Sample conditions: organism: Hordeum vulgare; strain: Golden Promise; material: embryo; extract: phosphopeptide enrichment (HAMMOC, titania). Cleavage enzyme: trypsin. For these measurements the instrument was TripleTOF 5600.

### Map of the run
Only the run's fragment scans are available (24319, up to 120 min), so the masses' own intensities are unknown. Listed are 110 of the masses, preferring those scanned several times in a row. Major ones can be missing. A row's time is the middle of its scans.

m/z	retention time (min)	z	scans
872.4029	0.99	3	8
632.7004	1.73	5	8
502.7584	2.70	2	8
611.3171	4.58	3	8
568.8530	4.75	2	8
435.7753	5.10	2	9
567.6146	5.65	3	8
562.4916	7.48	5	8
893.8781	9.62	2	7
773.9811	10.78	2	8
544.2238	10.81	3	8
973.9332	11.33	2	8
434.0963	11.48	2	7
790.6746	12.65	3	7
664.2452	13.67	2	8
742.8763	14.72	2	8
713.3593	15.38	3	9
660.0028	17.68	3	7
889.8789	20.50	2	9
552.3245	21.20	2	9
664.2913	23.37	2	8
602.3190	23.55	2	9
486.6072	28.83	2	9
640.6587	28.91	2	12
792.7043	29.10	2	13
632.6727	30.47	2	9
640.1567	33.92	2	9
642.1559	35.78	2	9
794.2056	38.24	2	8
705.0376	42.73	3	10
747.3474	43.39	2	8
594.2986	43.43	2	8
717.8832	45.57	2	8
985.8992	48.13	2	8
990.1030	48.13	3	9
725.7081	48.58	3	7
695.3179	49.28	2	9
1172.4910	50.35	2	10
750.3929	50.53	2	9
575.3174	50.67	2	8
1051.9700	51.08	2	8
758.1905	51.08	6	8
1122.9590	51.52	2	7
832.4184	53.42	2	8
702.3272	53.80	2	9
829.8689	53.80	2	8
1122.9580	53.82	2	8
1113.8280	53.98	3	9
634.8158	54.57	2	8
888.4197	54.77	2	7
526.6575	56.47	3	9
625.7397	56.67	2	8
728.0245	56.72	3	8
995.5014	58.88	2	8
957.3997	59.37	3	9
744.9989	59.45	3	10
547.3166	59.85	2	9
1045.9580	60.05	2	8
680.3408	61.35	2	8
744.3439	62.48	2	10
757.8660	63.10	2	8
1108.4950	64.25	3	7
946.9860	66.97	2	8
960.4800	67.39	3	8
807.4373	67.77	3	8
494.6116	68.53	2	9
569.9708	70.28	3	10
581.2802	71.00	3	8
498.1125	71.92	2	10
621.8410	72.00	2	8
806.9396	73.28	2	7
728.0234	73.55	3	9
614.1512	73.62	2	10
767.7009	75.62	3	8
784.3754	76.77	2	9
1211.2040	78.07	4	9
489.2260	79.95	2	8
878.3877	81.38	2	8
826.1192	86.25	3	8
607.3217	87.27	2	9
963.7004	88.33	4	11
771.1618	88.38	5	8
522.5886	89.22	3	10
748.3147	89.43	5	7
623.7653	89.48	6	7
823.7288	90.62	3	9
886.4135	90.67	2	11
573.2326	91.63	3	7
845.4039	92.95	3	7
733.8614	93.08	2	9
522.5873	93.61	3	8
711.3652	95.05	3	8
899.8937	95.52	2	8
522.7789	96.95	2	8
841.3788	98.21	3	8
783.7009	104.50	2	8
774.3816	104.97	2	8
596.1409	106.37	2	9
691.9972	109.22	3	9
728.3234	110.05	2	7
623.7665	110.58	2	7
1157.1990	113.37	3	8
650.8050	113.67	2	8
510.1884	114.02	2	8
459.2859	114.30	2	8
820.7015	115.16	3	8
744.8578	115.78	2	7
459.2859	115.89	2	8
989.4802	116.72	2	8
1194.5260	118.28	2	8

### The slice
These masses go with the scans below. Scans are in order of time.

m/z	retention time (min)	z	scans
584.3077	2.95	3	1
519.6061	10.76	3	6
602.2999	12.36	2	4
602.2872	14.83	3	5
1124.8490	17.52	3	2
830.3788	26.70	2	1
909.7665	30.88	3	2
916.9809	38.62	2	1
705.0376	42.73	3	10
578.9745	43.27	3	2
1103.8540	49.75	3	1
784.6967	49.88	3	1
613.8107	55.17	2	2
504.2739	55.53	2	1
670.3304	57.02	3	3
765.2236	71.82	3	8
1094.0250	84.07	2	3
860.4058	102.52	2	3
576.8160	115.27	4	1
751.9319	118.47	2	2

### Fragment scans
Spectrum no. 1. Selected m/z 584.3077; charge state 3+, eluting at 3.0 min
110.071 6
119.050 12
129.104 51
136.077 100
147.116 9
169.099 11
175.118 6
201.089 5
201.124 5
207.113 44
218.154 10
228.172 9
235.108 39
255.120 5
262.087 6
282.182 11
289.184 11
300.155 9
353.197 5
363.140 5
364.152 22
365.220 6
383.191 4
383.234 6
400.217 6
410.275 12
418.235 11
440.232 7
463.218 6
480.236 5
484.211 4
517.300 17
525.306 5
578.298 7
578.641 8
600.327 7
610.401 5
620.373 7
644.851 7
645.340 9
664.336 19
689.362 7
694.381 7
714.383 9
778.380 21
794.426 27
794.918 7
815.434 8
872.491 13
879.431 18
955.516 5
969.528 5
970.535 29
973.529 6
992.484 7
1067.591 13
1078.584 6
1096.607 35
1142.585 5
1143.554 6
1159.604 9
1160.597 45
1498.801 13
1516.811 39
Best hit: YAEVKPALTNM[+15.9949]VEAAK (99%)
Peak identities: 129.104 = y1-H2O, 136.077 = imm. Y, 147.116 = y1, 169.099 = internal PA, 201.089 = internal AE, 201.124 = y2-NH3, 207.113 = a2, 218.154 = y2, 228.172 = internal VK, 235.108 = b2, 262.087 = internal NM[+15.9949], 282.182 = internal PAL, 289.184 = y3, 300.155 = internal AEV, 364.152 = b3, 400.217 = y4-H2O, 410.275 = internal KPAL, 418.235 = y4, 463.218 = b4, 517.300 = y5, 578.298 = p-H2O+++, 578.641 = p-NH3+++, 644.851 = y12++, 664.336 = y6, 694.381 = y13++, 714.383 = y7-CH4SO, 778.380 = y7, 794.426 = y15++, 815.434 = y8-CH4SO, 872.491 = b8, 879.431 = y8, 955.516 = b9-H2O, 973.529 = b9, 1096.607 = y11-CH4SO, 1142.585 = y11-H2O, 1143.554 = y11-NH3, 1160.597 = y11, 1498.801 = y14-H2O, 1516.811 = y14

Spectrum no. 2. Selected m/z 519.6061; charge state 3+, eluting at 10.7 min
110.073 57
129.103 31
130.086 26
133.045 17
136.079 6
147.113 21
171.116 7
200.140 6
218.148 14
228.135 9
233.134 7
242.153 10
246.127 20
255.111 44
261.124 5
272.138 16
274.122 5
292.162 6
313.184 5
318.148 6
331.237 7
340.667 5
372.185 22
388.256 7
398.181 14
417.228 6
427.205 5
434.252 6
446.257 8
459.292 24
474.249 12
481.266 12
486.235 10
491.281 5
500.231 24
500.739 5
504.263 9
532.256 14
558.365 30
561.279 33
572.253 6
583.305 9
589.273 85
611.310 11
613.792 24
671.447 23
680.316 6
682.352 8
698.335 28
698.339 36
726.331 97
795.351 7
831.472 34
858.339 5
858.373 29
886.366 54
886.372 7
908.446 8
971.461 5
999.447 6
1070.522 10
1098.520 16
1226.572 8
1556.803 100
Best hit: DRPYGHC[+57.0215]LVAGLAK (99%)
Peak identities: 110.073 = imm. H, 129.103 = y1-H2O, 130.086 = y1-NH3, 133.045 = imm. C(cam), 147.113 = y1, 200.140 = y2-H2O, 218.148 = y2, 228.135 = internal VAG, 242.153 = internal AGL, 246.127 = internal C[+57.0215]L-CO, 255.111 = b2-NH3, 261.124 = internal PY, 272.138 = b2, 274.122 = internal C[+57.0215]L, 318.148 = internal PYG, 331.237 = y3, 388.256 = y4, 417.228 = internal RPY, 459.292 = y5, 474.249 = internal RPYG, 481.266 = y13+++, 500.231 = b8++, 532.256 = b4, 558.365 = y6, 561.279 = a5, 572.253 = b5-NH3, 589.273 = b5, 613.792 = b11++, 671.447 = y7, 698.339 = a6, 726.331 = b6, 831.472 = y8, 858.373 = a7, 886.366 = b7, 971.461 = a8, 999.447 = b8, 1070.522 = a9, 1098.520 = b9, 1226.572 = b11, 1556.803 = p

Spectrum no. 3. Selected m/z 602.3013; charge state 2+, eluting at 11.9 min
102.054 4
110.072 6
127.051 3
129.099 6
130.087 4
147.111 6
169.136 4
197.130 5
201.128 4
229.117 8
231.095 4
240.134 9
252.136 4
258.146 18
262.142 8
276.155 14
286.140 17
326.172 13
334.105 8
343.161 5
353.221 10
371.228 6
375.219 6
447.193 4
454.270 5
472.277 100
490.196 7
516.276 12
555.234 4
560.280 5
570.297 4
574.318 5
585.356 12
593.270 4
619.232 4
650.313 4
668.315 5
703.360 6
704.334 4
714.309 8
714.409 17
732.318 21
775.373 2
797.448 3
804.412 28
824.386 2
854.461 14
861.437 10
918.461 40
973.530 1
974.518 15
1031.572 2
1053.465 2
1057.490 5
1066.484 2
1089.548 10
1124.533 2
Best hit: GDLGM[+15.9949]EIPVEK (99%)
Peak identities: 102.054 = imm. E, 130.087 = y1-NH3, 147.111 = y1, 197.130 = internal PV, 229.117 = internal DL, 258.146 = a3, 276.155 = y2, 286.140 = b3, 326.172 = internal PVE, 334.105 = internal GM[+15.9949]E, 343.161 = b4, 375.219 = y3, 447.193 = internal LGM[+15.9949]E, 454.270 = y4-H2O, 472.277 = y4, 490.196 = b5, 516.276 = y9++, 570.297 = p-CH4SO++, 585.356 = y5, 619.232 = b6, 714.309 = b7-H2O, 714.409 = y6, 732.318 = b7, 854.461 = y8-CH4SO, 861.437 = y7, 918.461 = y8, 1057.490 = b10

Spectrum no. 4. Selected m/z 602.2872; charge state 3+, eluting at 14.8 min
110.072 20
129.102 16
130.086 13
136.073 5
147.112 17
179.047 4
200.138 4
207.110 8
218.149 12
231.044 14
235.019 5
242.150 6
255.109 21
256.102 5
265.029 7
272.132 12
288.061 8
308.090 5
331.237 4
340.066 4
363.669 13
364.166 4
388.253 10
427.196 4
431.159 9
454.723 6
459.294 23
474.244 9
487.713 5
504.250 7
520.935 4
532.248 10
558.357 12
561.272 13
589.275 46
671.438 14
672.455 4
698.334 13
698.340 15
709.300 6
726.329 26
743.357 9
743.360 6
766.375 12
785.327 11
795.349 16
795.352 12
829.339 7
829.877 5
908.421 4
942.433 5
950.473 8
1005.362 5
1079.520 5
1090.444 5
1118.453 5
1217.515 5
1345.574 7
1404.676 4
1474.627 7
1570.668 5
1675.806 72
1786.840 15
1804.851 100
Relative to scan 2, this peptide measures about 248.04 Da heavier. Recurring here: that scan's b6, y1, y2, y3, y4, y5, y6 and y7. Moved by the same mass: that scan's b11 to 1474.627, y8 to 1079.520.
Best hit: DRPYGHC[+305.0682]LVAGLAK (85%)
Peak identities: 110.072 = imm. H, 129.102 = y1-H2O, 130.086 = y1-NH3, 136.073 = imm. Y, 147.112 = y1, 200.138 = y2-H2O, 218.149 = y2, 242.150 = internal AGL, 255.109 = b2-NH3, 272.132 = b2, 331.237 = y3, 363.669 = b6++, 388.253 = y4, 459.294 = y5, 474.244 = internal RPYG, 532.248 = b4, 558.357 = y6, 589.275 = b5, 671.438 = y7, 698.334 = a6, 709.300 = b10++, 726.329 = b6, 829.877 = b13++, 1079.520 = y8, 1474.627 = b11, 1570.668 = b12-NH3, 1804.851 = p

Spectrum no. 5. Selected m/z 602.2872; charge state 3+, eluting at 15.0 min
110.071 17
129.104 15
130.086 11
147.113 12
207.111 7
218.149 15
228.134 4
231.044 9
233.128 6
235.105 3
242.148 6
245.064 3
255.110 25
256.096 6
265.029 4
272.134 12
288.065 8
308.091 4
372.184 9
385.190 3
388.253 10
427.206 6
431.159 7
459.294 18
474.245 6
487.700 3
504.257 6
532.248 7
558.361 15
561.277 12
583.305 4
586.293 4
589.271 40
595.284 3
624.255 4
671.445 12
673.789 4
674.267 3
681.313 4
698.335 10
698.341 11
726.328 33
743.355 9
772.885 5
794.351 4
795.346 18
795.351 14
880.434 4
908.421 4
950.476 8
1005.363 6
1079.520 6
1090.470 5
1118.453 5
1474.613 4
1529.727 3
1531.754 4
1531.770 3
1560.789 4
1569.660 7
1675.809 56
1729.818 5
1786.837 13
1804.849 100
Same precursor as scan 4 and at about the same time. Recurring here: scan 4's b11, y1, y2, y4, y5, y6, y7 and y8.
Best hit: DRPYGHC[+305.0682]LVAGLAK (90%)
Peak identities: 110.071 = imm. H, 130.086 = y1-NH3, 147.113 = y1, 218.149 = y2, 228.134 = internal VAG, 242.148 = internal AGL, 255.110 = b2-NH3, 272.134 = b2, 388.253 = y4, 459.294 = y5, 474.245 = internal RPYG, 504.257 = a4, 532.248 = b4, 558.361 = y6, 561.277 = a5, 589.271 = b5, 624.255 = b8++, 671.445 = y7, 673.789 = b9++, 698.335 = a6, 726.328 = b6, 794.351 = b12++, 1079.520 = y8, 1474.613 = b11, 1804.849 = p

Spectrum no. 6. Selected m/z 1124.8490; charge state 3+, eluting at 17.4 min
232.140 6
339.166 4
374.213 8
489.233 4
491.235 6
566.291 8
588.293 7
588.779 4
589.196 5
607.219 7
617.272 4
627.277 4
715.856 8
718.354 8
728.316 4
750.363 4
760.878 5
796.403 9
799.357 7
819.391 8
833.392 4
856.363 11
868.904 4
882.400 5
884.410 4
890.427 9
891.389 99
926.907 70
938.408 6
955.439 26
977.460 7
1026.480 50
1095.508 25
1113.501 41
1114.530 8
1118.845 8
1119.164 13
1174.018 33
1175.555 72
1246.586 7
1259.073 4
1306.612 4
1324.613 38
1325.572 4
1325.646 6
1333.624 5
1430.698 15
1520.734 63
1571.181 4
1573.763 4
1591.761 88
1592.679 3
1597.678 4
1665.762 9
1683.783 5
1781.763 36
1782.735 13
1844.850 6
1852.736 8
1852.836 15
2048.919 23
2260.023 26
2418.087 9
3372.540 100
Best hit: APANDSATQVASPNPVAPSS[+79.9663]PSAPTSATTQDAAGR (98%)
Peak identities: 232.140 = y2, 374.213 = y4, 489.233 = y5, 588.293 = y12++, 627.277 = b7, 715.856 = y15++, 718.354 = y7, 728.316 = b8, 750.363 = y16-H3PO4++, 799.357 = y16++, 819.391 = y8, 856.363 = b9, 882.400 = y18-H2O++, 890.427 = y9, 891.389 = y18++, 926.907 = y19++, 938.408 = b10-NH3, 955.439 = b10, 977.460 = y10, 1026.480 = b11, 1095.508 = b12-H2O, 1113.501 = b12, 1118.845 = p-H2O+++, 1119.164 = p-NH3+++, 1174.018 = y24++, 1175.555 = y12, 1246.586 = y13, 1259.073 = y26++, 1306.612 = b14-H2O, 1324.613 = b14, 1333.624 = y14, 1430.698 = y15, 1520.734 = b16, 1573.763 = b17-H2O, 1591.761 = b17, 1597.678 = y16, 1683.783 = y18-H3PO4, 1781.763 = y18, 1844.850 = b20-H3PO4, 1852.836 = y19, 2048.919 = y21, 2260.023 = y23, 2418.087 = y25

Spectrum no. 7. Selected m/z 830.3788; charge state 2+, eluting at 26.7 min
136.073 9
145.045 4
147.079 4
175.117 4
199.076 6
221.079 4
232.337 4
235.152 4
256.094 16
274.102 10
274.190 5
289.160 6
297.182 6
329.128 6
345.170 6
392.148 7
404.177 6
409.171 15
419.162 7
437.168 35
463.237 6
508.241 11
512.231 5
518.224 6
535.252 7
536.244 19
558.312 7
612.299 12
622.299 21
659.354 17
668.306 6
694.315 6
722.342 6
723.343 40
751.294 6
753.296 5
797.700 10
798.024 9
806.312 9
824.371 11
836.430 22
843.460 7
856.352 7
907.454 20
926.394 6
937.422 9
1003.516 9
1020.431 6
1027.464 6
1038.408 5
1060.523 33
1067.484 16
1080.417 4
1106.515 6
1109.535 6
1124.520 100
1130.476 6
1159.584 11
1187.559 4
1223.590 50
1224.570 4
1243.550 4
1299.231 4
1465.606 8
Best hit: DTGYVGC[+57.0215]ALTSNM[+15.9949]VR (99%)
Peak identities: 136.073 = imm. Y, 175.117 = y1, 256.094 = b3-H2O, 274.102 = b3, 274.190 = y2, 409.171 = a4, 419.162 = b4-H2O, 437.168 = b4, 508.241 = a5, 518.224 = b5-H2O, 536.244 = b5, 612.299 = y11++, 622.299 = y5, 722.342 = y13++, 723.343 = y6, 753.296 = b7, 806.312 = b8-H2O, 836.430 = y7, 907.454 = y8, 937.422 = b9, 1020.431 = b10-H2O, 1060.523 = y10-CH4SO, 1067.484 = y9, 1106.515 = y10-H2O, 1124.520 = y10, 1159.584 = y11-CH4SO, 1223.590 = y11

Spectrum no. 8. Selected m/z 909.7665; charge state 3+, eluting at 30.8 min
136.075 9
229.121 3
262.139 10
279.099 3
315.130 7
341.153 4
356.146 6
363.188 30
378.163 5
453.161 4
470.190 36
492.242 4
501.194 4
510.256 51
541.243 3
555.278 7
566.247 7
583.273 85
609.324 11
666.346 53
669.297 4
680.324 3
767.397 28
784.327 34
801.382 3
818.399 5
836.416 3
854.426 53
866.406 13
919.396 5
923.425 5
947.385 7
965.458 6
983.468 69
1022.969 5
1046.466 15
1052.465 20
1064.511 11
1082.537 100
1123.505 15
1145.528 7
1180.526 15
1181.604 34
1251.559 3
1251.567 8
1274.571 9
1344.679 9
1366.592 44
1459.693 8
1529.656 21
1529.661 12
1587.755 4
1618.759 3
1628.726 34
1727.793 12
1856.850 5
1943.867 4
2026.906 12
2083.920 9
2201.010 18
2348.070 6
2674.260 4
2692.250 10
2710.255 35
Best hit: NPDEIPWAEAGAEYVVESTGVFTDK as its M+3 isotope (99%)
Peak identities: 136.075 = imm. Y, 262.139 = y2, 363.188 = y3, 492.242 = y9++, 510.256 = y4, 609.324 = y5, 666.346 = y6, 767.397 = y7, 801.382 = y15++, 836.416 = y8-H2O, 854.426 = y8, 923.425 = b8, 965.458 = y9-H2O, 983.468 = y9, 1052.465 = b9, 1082.537 = y10, 1123.505 = b10, 1180.526 = b11, 1181.604 = y11, 1251.567 = b12, 1344.679 = y12

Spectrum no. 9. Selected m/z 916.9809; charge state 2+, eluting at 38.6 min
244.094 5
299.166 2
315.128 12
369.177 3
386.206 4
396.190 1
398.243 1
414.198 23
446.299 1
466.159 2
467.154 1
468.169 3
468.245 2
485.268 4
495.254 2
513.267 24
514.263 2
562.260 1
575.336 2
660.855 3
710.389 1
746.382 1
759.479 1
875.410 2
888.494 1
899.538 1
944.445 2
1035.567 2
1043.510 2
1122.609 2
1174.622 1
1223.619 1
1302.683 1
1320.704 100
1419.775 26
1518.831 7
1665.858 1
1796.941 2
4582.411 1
Best hit: DAGAVVPTSFEALESVIK (90%)
Peak identities: 244.094 = b3, 315.128 = b4, 386.206 = a5, 396.190 = b5-H2O, 414.198 = b5, 446.299 = y4, 485.268 = a6, 495.254 = b6-H2O, 513.267 = b6, 575.336 = y5, 660.855 = y12++, 710.389 = y13++, 888.494 = y8, 1035.567 = y9, 1122.609 = y10, 1302.683 = y12-H2O, 1320.704 = y12, 1419.775 = y13, 1518.831 = y14

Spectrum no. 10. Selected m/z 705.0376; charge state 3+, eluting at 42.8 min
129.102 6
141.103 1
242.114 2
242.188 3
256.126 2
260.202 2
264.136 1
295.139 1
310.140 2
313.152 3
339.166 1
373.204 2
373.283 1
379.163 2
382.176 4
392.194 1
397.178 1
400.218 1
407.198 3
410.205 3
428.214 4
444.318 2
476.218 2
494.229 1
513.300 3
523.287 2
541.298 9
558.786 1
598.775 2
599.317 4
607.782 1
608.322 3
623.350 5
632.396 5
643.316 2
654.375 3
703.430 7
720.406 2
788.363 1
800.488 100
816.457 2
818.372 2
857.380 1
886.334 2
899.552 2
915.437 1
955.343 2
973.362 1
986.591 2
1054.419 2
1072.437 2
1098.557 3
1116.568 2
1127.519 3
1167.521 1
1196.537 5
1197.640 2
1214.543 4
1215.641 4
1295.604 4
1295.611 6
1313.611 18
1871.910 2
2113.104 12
Best hit: KLPSQS[+79.9663]PPPDSVPASTALIK (85%) / KLPS[+79.9663]QSPPPDSVPASTALIK (15%)
Peak identities for the leading candidate: 129.102 = y1-H2O, 242.188 = b2, 260.202 = y2, 295.139 = internal PSQ-H2O, 310.140 = internal PPD, 313.152 = internal PSQ, 373.283 = y3, 428.214 = internal PASTA, 444.318 = y4, 541.298 = internal PASTAL, 558.786 = b11-H3PO4++, 598.775 = b11-H2O++, 607.782 = b11++, 608.322 = b12-H3PO4++, 623.350 = b6-H3PO4, 632.396 = y6, 703.430 = y7, 720.406 = b7-H3PO4, 800.488 = y8, 818.372 = b7, 899.552 = y9, 915.437 = b8, 986.591 = y10, 1116.568 = b11-H3PO4, 1127.519 = b10, 1196.537 = b11-H2O, 1214.543 = b11, 1215.641 = b12-H3PO4, 1295.604 = b12-H2O, 1313.611 = b12, 1871.910 = y18, 2113.104 = p

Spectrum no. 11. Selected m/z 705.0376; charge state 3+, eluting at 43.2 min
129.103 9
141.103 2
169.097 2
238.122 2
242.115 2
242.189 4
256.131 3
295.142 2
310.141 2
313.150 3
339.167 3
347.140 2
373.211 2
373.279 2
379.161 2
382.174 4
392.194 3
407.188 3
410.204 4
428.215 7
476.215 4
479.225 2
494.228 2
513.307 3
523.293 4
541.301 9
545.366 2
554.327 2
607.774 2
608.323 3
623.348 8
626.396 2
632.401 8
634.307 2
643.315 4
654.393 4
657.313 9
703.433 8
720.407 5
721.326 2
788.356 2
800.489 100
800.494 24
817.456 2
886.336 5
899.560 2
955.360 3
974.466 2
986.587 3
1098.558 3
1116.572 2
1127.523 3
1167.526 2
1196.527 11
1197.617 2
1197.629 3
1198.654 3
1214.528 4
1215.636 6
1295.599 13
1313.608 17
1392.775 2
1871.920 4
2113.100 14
The same precursor as scan 10 and at about the same time. Recurring here: scan 10's b12, y3, y6, y7, y8, y9, y10 and y18.
Best hit: KLPSQS[+79.9663]PPPDSVPASTALIK (95%)
Peak identities: 129.103 = y1-H2O, 141.103 = internal PA-CO, 169.097 = internal PA, 242.189 = b2, 256.131 = internal PAS, 295.142 = internal PSQ-H2O, 310.141 = internal PPD, 313.150 = internal PSQ, 373.211 = internal STAL, 373.279 = y3, 428.215 = internal PASTA, 494.228 = internal PPPDS, 541.301 = internal PASTAL, 545.366 = y5, 554.327 = b5, 607.774 = b11++, 608.323 = b12-H3PO4++, 623.348 = b6-H3PO4, 632.401 = y6, 657.313 = b12++, 703.433 = y7, 720.407 = b7-H3PO4, 721.326 = b6, 800.489 = y8, 817.456 = b8-H3PO4, 899.560 = y9, 986.587 = y10, 1116.572 = b11-H3PO4, 1127.523 = b10, 1196.527 = b11-H2O, 1198.654 = y12, 1214.528 = b11, 1215.636 = b12-H3PO4, 1295.599 = b12-H2O, 1313.608 = b12, 1392.775 = y14, 1871.920 = y18, 2113.100 = p

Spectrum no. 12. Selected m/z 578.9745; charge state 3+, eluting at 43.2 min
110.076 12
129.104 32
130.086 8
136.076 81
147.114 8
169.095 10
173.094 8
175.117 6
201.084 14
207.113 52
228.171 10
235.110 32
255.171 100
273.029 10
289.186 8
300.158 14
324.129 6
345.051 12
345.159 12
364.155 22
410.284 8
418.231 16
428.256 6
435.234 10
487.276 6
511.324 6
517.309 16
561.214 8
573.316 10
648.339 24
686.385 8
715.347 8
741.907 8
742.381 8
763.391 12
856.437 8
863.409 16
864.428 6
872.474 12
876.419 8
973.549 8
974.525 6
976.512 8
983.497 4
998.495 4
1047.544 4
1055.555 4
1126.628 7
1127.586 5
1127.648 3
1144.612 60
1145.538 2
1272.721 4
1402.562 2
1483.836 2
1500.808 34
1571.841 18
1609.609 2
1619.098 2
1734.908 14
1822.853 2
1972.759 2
Relative to scan 1, this peptide measures about 16.00 Da lighter. The peaks in common include that scan's b2, b3, b8, b9, y1, y3 and y4. Moved by the same mass, divided by the ion's charge: that scan's y6 to 648.339, y11 to 1144.612, y13++ to 686.385, y14 to 1500.808.
Best hit: YAEVKPALTNMVEAAK (99%)
Peak identities: 129.104 = y1-H2O, 130.086 = y1-NH3, 136.076 = imm. Y, 147.114 = y1, 207.113 = a2, 228.171 = internal VK, 235.110 = b2, 289.186 = y3, 300.158 = internal AEV, 345.159 = internal NMV, 364.155 = b3, 418.231 = y4, 487.276 = b9++, 648.339 = y6, 686.385 = y13++, 715.347 = b13-NH3++, 741.907 = y14-H2O++, 742.381 = b7-NH3, 872.474 = b8, 973.549 = b9, 976.512 = y9, 1047.544 = y10, 1127.586 = y11-NH3, 1144.612 = y11, 1272.721 = y12, 1500.808 = y14, 1571.841 = y15, 1734.908 = p

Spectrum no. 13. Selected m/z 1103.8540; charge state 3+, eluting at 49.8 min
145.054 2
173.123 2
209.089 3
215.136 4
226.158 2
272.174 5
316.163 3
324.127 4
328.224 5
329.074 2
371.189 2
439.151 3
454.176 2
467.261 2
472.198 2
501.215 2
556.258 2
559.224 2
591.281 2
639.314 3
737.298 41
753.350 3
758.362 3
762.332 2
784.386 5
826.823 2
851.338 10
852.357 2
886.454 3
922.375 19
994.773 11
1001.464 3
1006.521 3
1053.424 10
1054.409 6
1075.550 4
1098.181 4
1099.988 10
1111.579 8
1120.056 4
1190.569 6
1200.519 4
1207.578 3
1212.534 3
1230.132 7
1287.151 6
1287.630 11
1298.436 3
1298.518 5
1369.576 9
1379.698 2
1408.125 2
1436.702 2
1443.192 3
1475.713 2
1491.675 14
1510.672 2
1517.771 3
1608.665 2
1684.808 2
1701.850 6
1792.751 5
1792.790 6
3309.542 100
Best hit: TLLPATSDSPKPPPDPSPAAASSAMANPSNS[+79.9663]PR (80%) / TLLPATSDSPKPPPDPSPAAASSAMANPS[+79.9663]NSPR (10%)
Peak identities for the leading candidate: 215.136 = b2, 272.174 = y2, 328.224 = b3, 591.281 = internal PPPDPS, 639.314 = y6-H3PO4, 737.298 = y6, 753.350 = y7-H3PO4, 851.338 = y7, 886.454 = b9, 922.375 = y8, 1006.521 = b21++, 1053.424 = y9, 1098.181 = p-NH3+++, 1099.988 = y22++, 1111.579 = b11, 1120.056 = b24-H2O++, 1200.519 = y12-H3PO4, 1212.534 = y24++, 1230.132 = b26++, 1287.151 = b27++, 1298.518 = y12, 1369.576 = y13, 1491.675 = y30++, 1510.672 = b31-H2O++, 1517.771 = b15, 1608.665 = y16, 1701.850 = b17, 1792.751 = y18, 3309.542 = p

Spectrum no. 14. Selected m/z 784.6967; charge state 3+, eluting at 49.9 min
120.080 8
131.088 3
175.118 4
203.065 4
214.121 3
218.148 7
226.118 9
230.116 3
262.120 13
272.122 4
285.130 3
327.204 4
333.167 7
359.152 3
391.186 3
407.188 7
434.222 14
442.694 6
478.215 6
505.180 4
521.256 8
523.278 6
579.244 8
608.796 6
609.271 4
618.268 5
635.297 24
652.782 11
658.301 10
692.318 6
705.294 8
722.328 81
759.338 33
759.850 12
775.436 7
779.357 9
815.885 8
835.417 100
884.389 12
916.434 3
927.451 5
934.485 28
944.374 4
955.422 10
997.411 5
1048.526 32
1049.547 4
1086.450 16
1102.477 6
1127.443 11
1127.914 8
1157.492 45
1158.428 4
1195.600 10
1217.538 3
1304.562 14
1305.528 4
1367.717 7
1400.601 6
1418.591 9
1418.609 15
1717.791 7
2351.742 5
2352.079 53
Best hit: SDPQYEHSAAAFNVLSNSTDAK (99%)
Peak identities: 120.080 = imm. F, 203.065 = b2, 218.148 = y2, 226.118 = internal PQ, 230.116 = internal SAA, 262.120 = internal FN, 272.122 = a3, 327.204 = internal NVL, 434.222 = y4, 521.256 = y5, 579.244 = b11++, 618.268 = y6-NH3, 635.297 = y6, 652.782 = b12++, 705.294 = y7-NH3, 722.328 = y7, 759.338 = b14++, 815.885 = b15++, 835.417 = y8, 916.434 = b17++, 934.485 = y9, 944.374 = b8, 997.411 = b9-H2O, 1048.526 = y10, 1086.450 = b10, 1157.492 = b11, 1195.600 = y11, 1304.562 = b12, 1400.601 = b13-H2O, 1418.591 = b13, 1717.791 = b16, 2352.079 = p

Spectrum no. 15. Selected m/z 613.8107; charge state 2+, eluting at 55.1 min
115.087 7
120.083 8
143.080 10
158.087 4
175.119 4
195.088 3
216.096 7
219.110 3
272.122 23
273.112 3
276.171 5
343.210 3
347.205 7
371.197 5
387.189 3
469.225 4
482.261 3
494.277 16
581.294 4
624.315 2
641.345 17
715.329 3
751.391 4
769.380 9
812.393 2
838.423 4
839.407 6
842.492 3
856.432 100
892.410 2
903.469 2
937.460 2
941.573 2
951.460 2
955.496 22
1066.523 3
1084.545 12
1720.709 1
Best hit: AAEVSQFFATR (99%)
Peak identities: 115.087 = a2, 120.083 = imm. F, 143.080 = b2, 175.119 = y1, 272.122 = b3, 276.171 = y2, 347.205 = y3, 371.197 = b4, 387.189 = internal AEVS, 494.277 = y4, 624.315 = y5-NH3, 641.345 = y5, 715.329 = b7-H2O, 751.391 = y6-H2O, 838.423 = y7-H2O, 839.407 = y7-NH3, 856.432 = y7, 951.460 = b9, 955.496 = y8, 1066.523 = y9-H2O, 1084.545 = y9

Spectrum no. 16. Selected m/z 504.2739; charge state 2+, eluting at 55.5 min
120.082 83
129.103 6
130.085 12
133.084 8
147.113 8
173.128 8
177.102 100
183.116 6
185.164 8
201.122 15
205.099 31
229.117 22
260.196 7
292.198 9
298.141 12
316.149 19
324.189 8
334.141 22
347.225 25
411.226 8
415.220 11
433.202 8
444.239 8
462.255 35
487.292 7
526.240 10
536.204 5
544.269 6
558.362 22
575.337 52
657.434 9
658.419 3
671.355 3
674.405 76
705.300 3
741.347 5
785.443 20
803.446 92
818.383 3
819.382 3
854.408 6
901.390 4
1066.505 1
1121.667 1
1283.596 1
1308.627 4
Best hit: GFEVIDSIK (99%)
Peak identities: 120.082 = imm. F, 129.103 = y1-H2O, 130.085 = y1-NH3, 147.113 = y1, 173.128 = internal SI-CO, 177.102 = a2, 201.122 = internal SI, 205.099 = b2, 229.117 = internal EV, 260.196 = y2, 298.141 = internal IDS-H2O, 316.149 = internal IDS, 334.141 = b3, 347.225 = y3, 415.220 = internal VIDS, 433.202 = b4, 444.239 = y4-H2O, 462.255 = y4, 575.337 = y5, 674.405 = y6, 785.443 = y7-H2O, 803.446 = y7

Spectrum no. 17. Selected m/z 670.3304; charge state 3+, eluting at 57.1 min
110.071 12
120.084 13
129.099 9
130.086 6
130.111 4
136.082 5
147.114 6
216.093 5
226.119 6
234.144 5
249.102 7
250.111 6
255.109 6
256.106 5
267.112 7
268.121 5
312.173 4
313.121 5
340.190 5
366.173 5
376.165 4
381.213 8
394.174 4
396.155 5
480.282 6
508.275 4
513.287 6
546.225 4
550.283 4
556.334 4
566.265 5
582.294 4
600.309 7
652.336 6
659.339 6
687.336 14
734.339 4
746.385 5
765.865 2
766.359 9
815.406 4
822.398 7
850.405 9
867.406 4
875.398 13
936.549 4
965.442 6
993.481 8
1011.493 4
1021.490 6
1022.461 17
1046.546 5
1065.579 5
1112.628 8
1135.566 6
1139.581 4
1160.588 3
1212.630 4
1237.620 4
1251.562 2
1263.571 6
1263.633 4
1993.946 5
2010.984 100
Best hit: DRLQSSYNGLEHEVFSK (99%)
Peak identities: 110.071 = imm. H, 130.086 = y1-NH3, 147.114 = y1, 234.144 = y2, 255.109 = b2-NH3, 381.213 = y3, 480.282 = y4, 513.287 = b4, 582.294 = b5-H2O, 600.309 = b5, 687.336 = b6, 746.385 = y6, 850.405 = b7, 993.481 = a9, 1021.490 = b9, 1263.571 = b11

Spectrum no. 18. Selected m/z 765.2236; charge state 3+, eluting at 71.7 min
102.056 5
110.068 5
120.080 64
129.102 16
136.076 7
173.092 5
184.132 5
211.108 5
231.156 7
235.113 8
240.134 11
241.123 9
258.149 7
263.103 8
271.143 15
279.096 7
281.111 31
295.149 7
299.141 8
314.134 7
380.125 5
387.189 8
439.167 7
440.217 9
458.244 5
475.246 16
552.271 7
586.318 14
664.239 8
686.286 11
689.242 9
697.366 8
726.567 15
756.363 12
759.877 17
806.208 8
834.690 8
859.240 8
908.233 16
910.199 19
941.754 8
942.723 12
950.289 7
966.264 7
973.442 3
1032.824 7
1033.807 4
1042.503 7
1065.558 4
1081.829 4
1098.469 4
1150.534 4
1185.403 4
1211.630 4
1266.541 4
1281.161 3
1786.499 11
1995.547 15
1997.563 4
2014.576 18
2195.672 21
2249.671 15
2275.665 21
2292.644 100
Best hit: no confident match

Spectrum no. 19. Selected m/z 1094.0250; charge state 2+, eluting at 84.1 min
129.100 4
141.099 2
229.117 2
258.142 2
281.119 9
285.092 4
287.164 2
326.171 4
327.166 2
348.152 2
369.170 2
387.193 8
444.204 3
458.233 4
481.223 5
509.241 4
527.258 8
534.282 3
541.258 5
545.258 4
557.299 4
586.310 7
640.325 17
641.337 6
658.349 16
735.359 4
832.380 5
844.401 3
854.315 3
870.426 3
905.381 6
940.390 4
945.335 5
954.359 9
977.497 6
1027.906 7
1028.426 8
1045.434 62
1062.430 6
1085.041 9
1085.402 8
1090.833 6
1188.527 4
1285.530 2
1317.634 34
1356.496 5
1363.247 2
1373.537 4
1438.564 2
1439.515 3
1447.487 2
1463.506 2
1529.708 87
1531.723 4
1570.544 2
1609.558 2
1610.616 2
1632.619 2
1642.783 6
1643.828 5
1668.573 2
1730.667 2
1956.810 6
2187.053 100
Best hit: EVASGTIPDPGWIEDSGEVTK (90%)
Peak identities: 229.117 = b2, 326.171 = internal IPD, 369.170 = b4-H2O, 387.193 = b4, 444.204 = b5, 545.258 = b6, 640.325 = b7-H2O, 658.349 = b7, 735.359 = y7, 870.426 = b9, 977.497 = y9, 1085.041 = p-H2O++, 1317.634 = y12, 1529.708 = y14, 1642.783 = y15, 2187.053 = p

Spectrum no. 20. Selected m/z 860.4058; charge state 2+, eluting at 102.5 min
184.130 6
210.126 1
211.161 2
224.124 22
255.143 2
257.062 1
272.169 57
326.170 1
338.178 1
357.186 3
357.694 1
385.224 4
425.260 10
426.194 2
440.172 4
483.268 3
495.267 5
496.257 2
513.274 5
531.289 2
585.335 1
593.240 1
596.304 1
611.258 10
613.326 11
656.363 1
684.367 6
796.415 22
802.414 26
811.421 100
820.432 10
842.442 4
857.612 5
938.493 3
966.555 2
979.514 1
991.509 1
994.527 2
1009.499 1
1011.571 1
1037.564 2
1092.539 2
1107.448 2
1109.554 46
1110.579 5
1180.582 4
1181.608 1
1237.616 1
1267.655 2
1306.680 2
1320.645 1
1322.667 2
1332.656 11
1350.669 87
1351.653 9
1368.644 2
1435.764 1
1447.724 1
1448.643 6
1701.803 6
Best hit: RVEVEAPAAADAST[+79.9663]PR (95%)
Peak identities: 255.143 = y2-NH3, 272.169 = y2, 385.224 = b3, 426.194 = internal PAAAD, 513.274 = y5-H3PO4, 585.335 = a5, 593.240 = y5-H2O, 596.304 = b5-NH3, 611.258 = y5, 613.326 = b5, 684.367 = b6, 811.421 = p-H3PO4++, 994.527 = b10, 1009.499 = y11-H3PO4, 1092.539 = b11-NH3, 1109.554 = b11, 1180.582 = b12, 1237.616 = y13-H3PO4, 1350.669 = b14-H3PO4, 1447.724 = b15-H3PO4, 1448.643 = b14

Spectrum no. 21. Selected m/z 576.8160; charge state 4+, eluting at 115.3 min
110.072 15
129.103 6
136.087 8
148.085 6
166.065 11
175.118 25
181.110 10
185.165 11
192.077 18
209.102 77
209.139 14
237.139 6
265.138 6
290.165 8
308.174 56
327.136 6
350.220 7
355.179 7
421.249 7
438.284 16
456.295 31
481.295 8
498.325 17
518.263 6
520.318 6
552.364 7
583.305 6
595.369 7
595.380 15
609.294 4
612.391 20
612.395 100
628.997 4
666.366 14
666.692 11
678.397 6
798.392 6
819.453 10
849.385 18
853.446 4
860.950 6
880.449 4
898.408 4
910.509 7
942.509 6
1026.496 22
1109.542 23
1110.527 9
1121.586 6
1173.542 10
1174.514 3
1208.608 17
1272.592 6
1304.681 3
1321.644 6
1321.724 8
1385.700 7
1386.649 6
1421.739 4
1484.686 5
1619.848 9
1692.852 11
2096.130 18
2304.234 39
Best hit: AHVIVM[+15.9949]GATNRPNSIDPALRR (90%)
Peak identities: 110.072 = imm. H, 175.118 = y1, 181.110 = a2, 209.102 = b2, 290.165 = b3-H2O, 308.174 = b3, 350.220 = internal HVI, 421.249 = b4, 438.284 = internal PALR, 520.318 = b5, 595.369 = y5-NH3, 612.395 = y5, 666.366 = y18+++, 819.453 = y15++, 910.509 = y8-NH3, 942.509 = y17++, 1121.586 = y10-NH3, 1619.848 = y15-H2O, 1692.852 = b16, 2096.130 = y19, 2304.234 = p

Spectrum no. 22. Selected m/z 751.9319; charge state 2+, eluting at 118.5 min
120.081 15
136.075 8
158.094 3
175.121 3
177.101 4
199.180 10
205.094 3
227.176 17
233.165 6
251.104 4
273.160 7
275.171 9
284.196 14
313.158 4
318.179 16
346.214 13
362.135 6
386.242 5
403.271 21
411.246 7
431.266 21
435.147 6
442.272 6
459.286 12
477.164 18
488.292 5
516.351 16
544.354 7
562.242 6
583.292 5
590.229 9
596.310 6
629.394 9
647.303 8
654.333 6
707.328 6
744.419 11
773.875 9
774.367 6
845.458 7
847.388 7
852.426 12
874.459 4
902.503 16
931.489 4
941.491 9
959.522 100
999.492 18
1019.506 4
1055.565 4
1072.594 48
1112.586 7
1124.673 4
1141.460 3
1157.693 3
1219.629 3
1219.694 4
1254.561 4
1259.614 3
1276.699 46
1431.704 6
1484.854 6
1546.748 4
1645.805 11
Best hit: LIGFLGGTDGLLAQK (99%)
Peak identities: 120.081 = imm. F, 199.180 = a2, 227.176 = b2, 275.171 = y2, 284.196 = b3, 318.179 = internal IGF, 346.214 = y3, 403.271 = a4, 431.266 = b4, 442.272 = y4-NH3, 459.286 = y4, 516.351 = a5, 544.354 = b5, 629.394 = y6, 744.419 = y7, 845.458 = y8, 874.459 = b9, 902.503 = y9, 931.489 = b10, 941.491 = y10-H2O, 959.522 = y10, 1055.565 = y11-NH3, 1072.594 = y11, 1276.699 = y13

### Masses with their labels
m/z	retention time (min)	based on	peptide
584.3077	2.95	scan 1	YAEVKPALTNM[+15.9949]VEAAK
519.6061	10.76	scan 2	DRPYGHC[+57.0215]LVAGLAK
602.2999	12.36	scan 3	GDLGM[+15.9949]EIPVEK
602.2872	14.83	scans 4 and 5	DRPYGHC[+305.0682]LVAGLAK
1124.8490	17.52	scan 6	APANDSATQVASPNPVAPSS[+79.9663]PSAPTSATTQDAAGR
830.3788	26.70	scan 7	DTGYVGC[+57.0215]ALTSNM[+15.9949]VR
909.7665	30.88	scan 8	NPDEIPWAEAGAEYVVESTGVFTDK as its M+3 isotope
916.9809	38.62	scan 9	DAGAVVPTSFEALESVIK
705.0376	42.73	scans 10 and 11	KLPSQS[+79.9663]PPPDSVPASTALIK
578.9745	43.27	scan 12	YAEVKPALTNMVEAAK
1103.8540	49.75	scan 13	TLLPATSDSPKPPPDPSPAAASSAMANPSNS[+79.9663]PR (site uncertain)
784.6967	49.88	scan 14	SDPQYEHSAAAFNVLSNSTDAK
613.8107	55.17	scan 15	AAEVSQFFATR
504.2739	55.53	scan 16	GFEVIDSIK
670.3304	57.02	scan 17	DRLQSSYNGLEHEVFSK
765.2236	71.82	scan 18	unknown
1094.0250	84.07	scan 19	EVASGTIPDPGWIEDSGEVTK
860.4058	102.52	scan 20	RVEVEAPAAADAST[+79.9663]PR
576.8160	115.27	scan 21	AHVIVM[+15.9949]GATNRPNSIDPALRR
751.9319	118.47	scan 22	LIGFLGGTDGLLAQK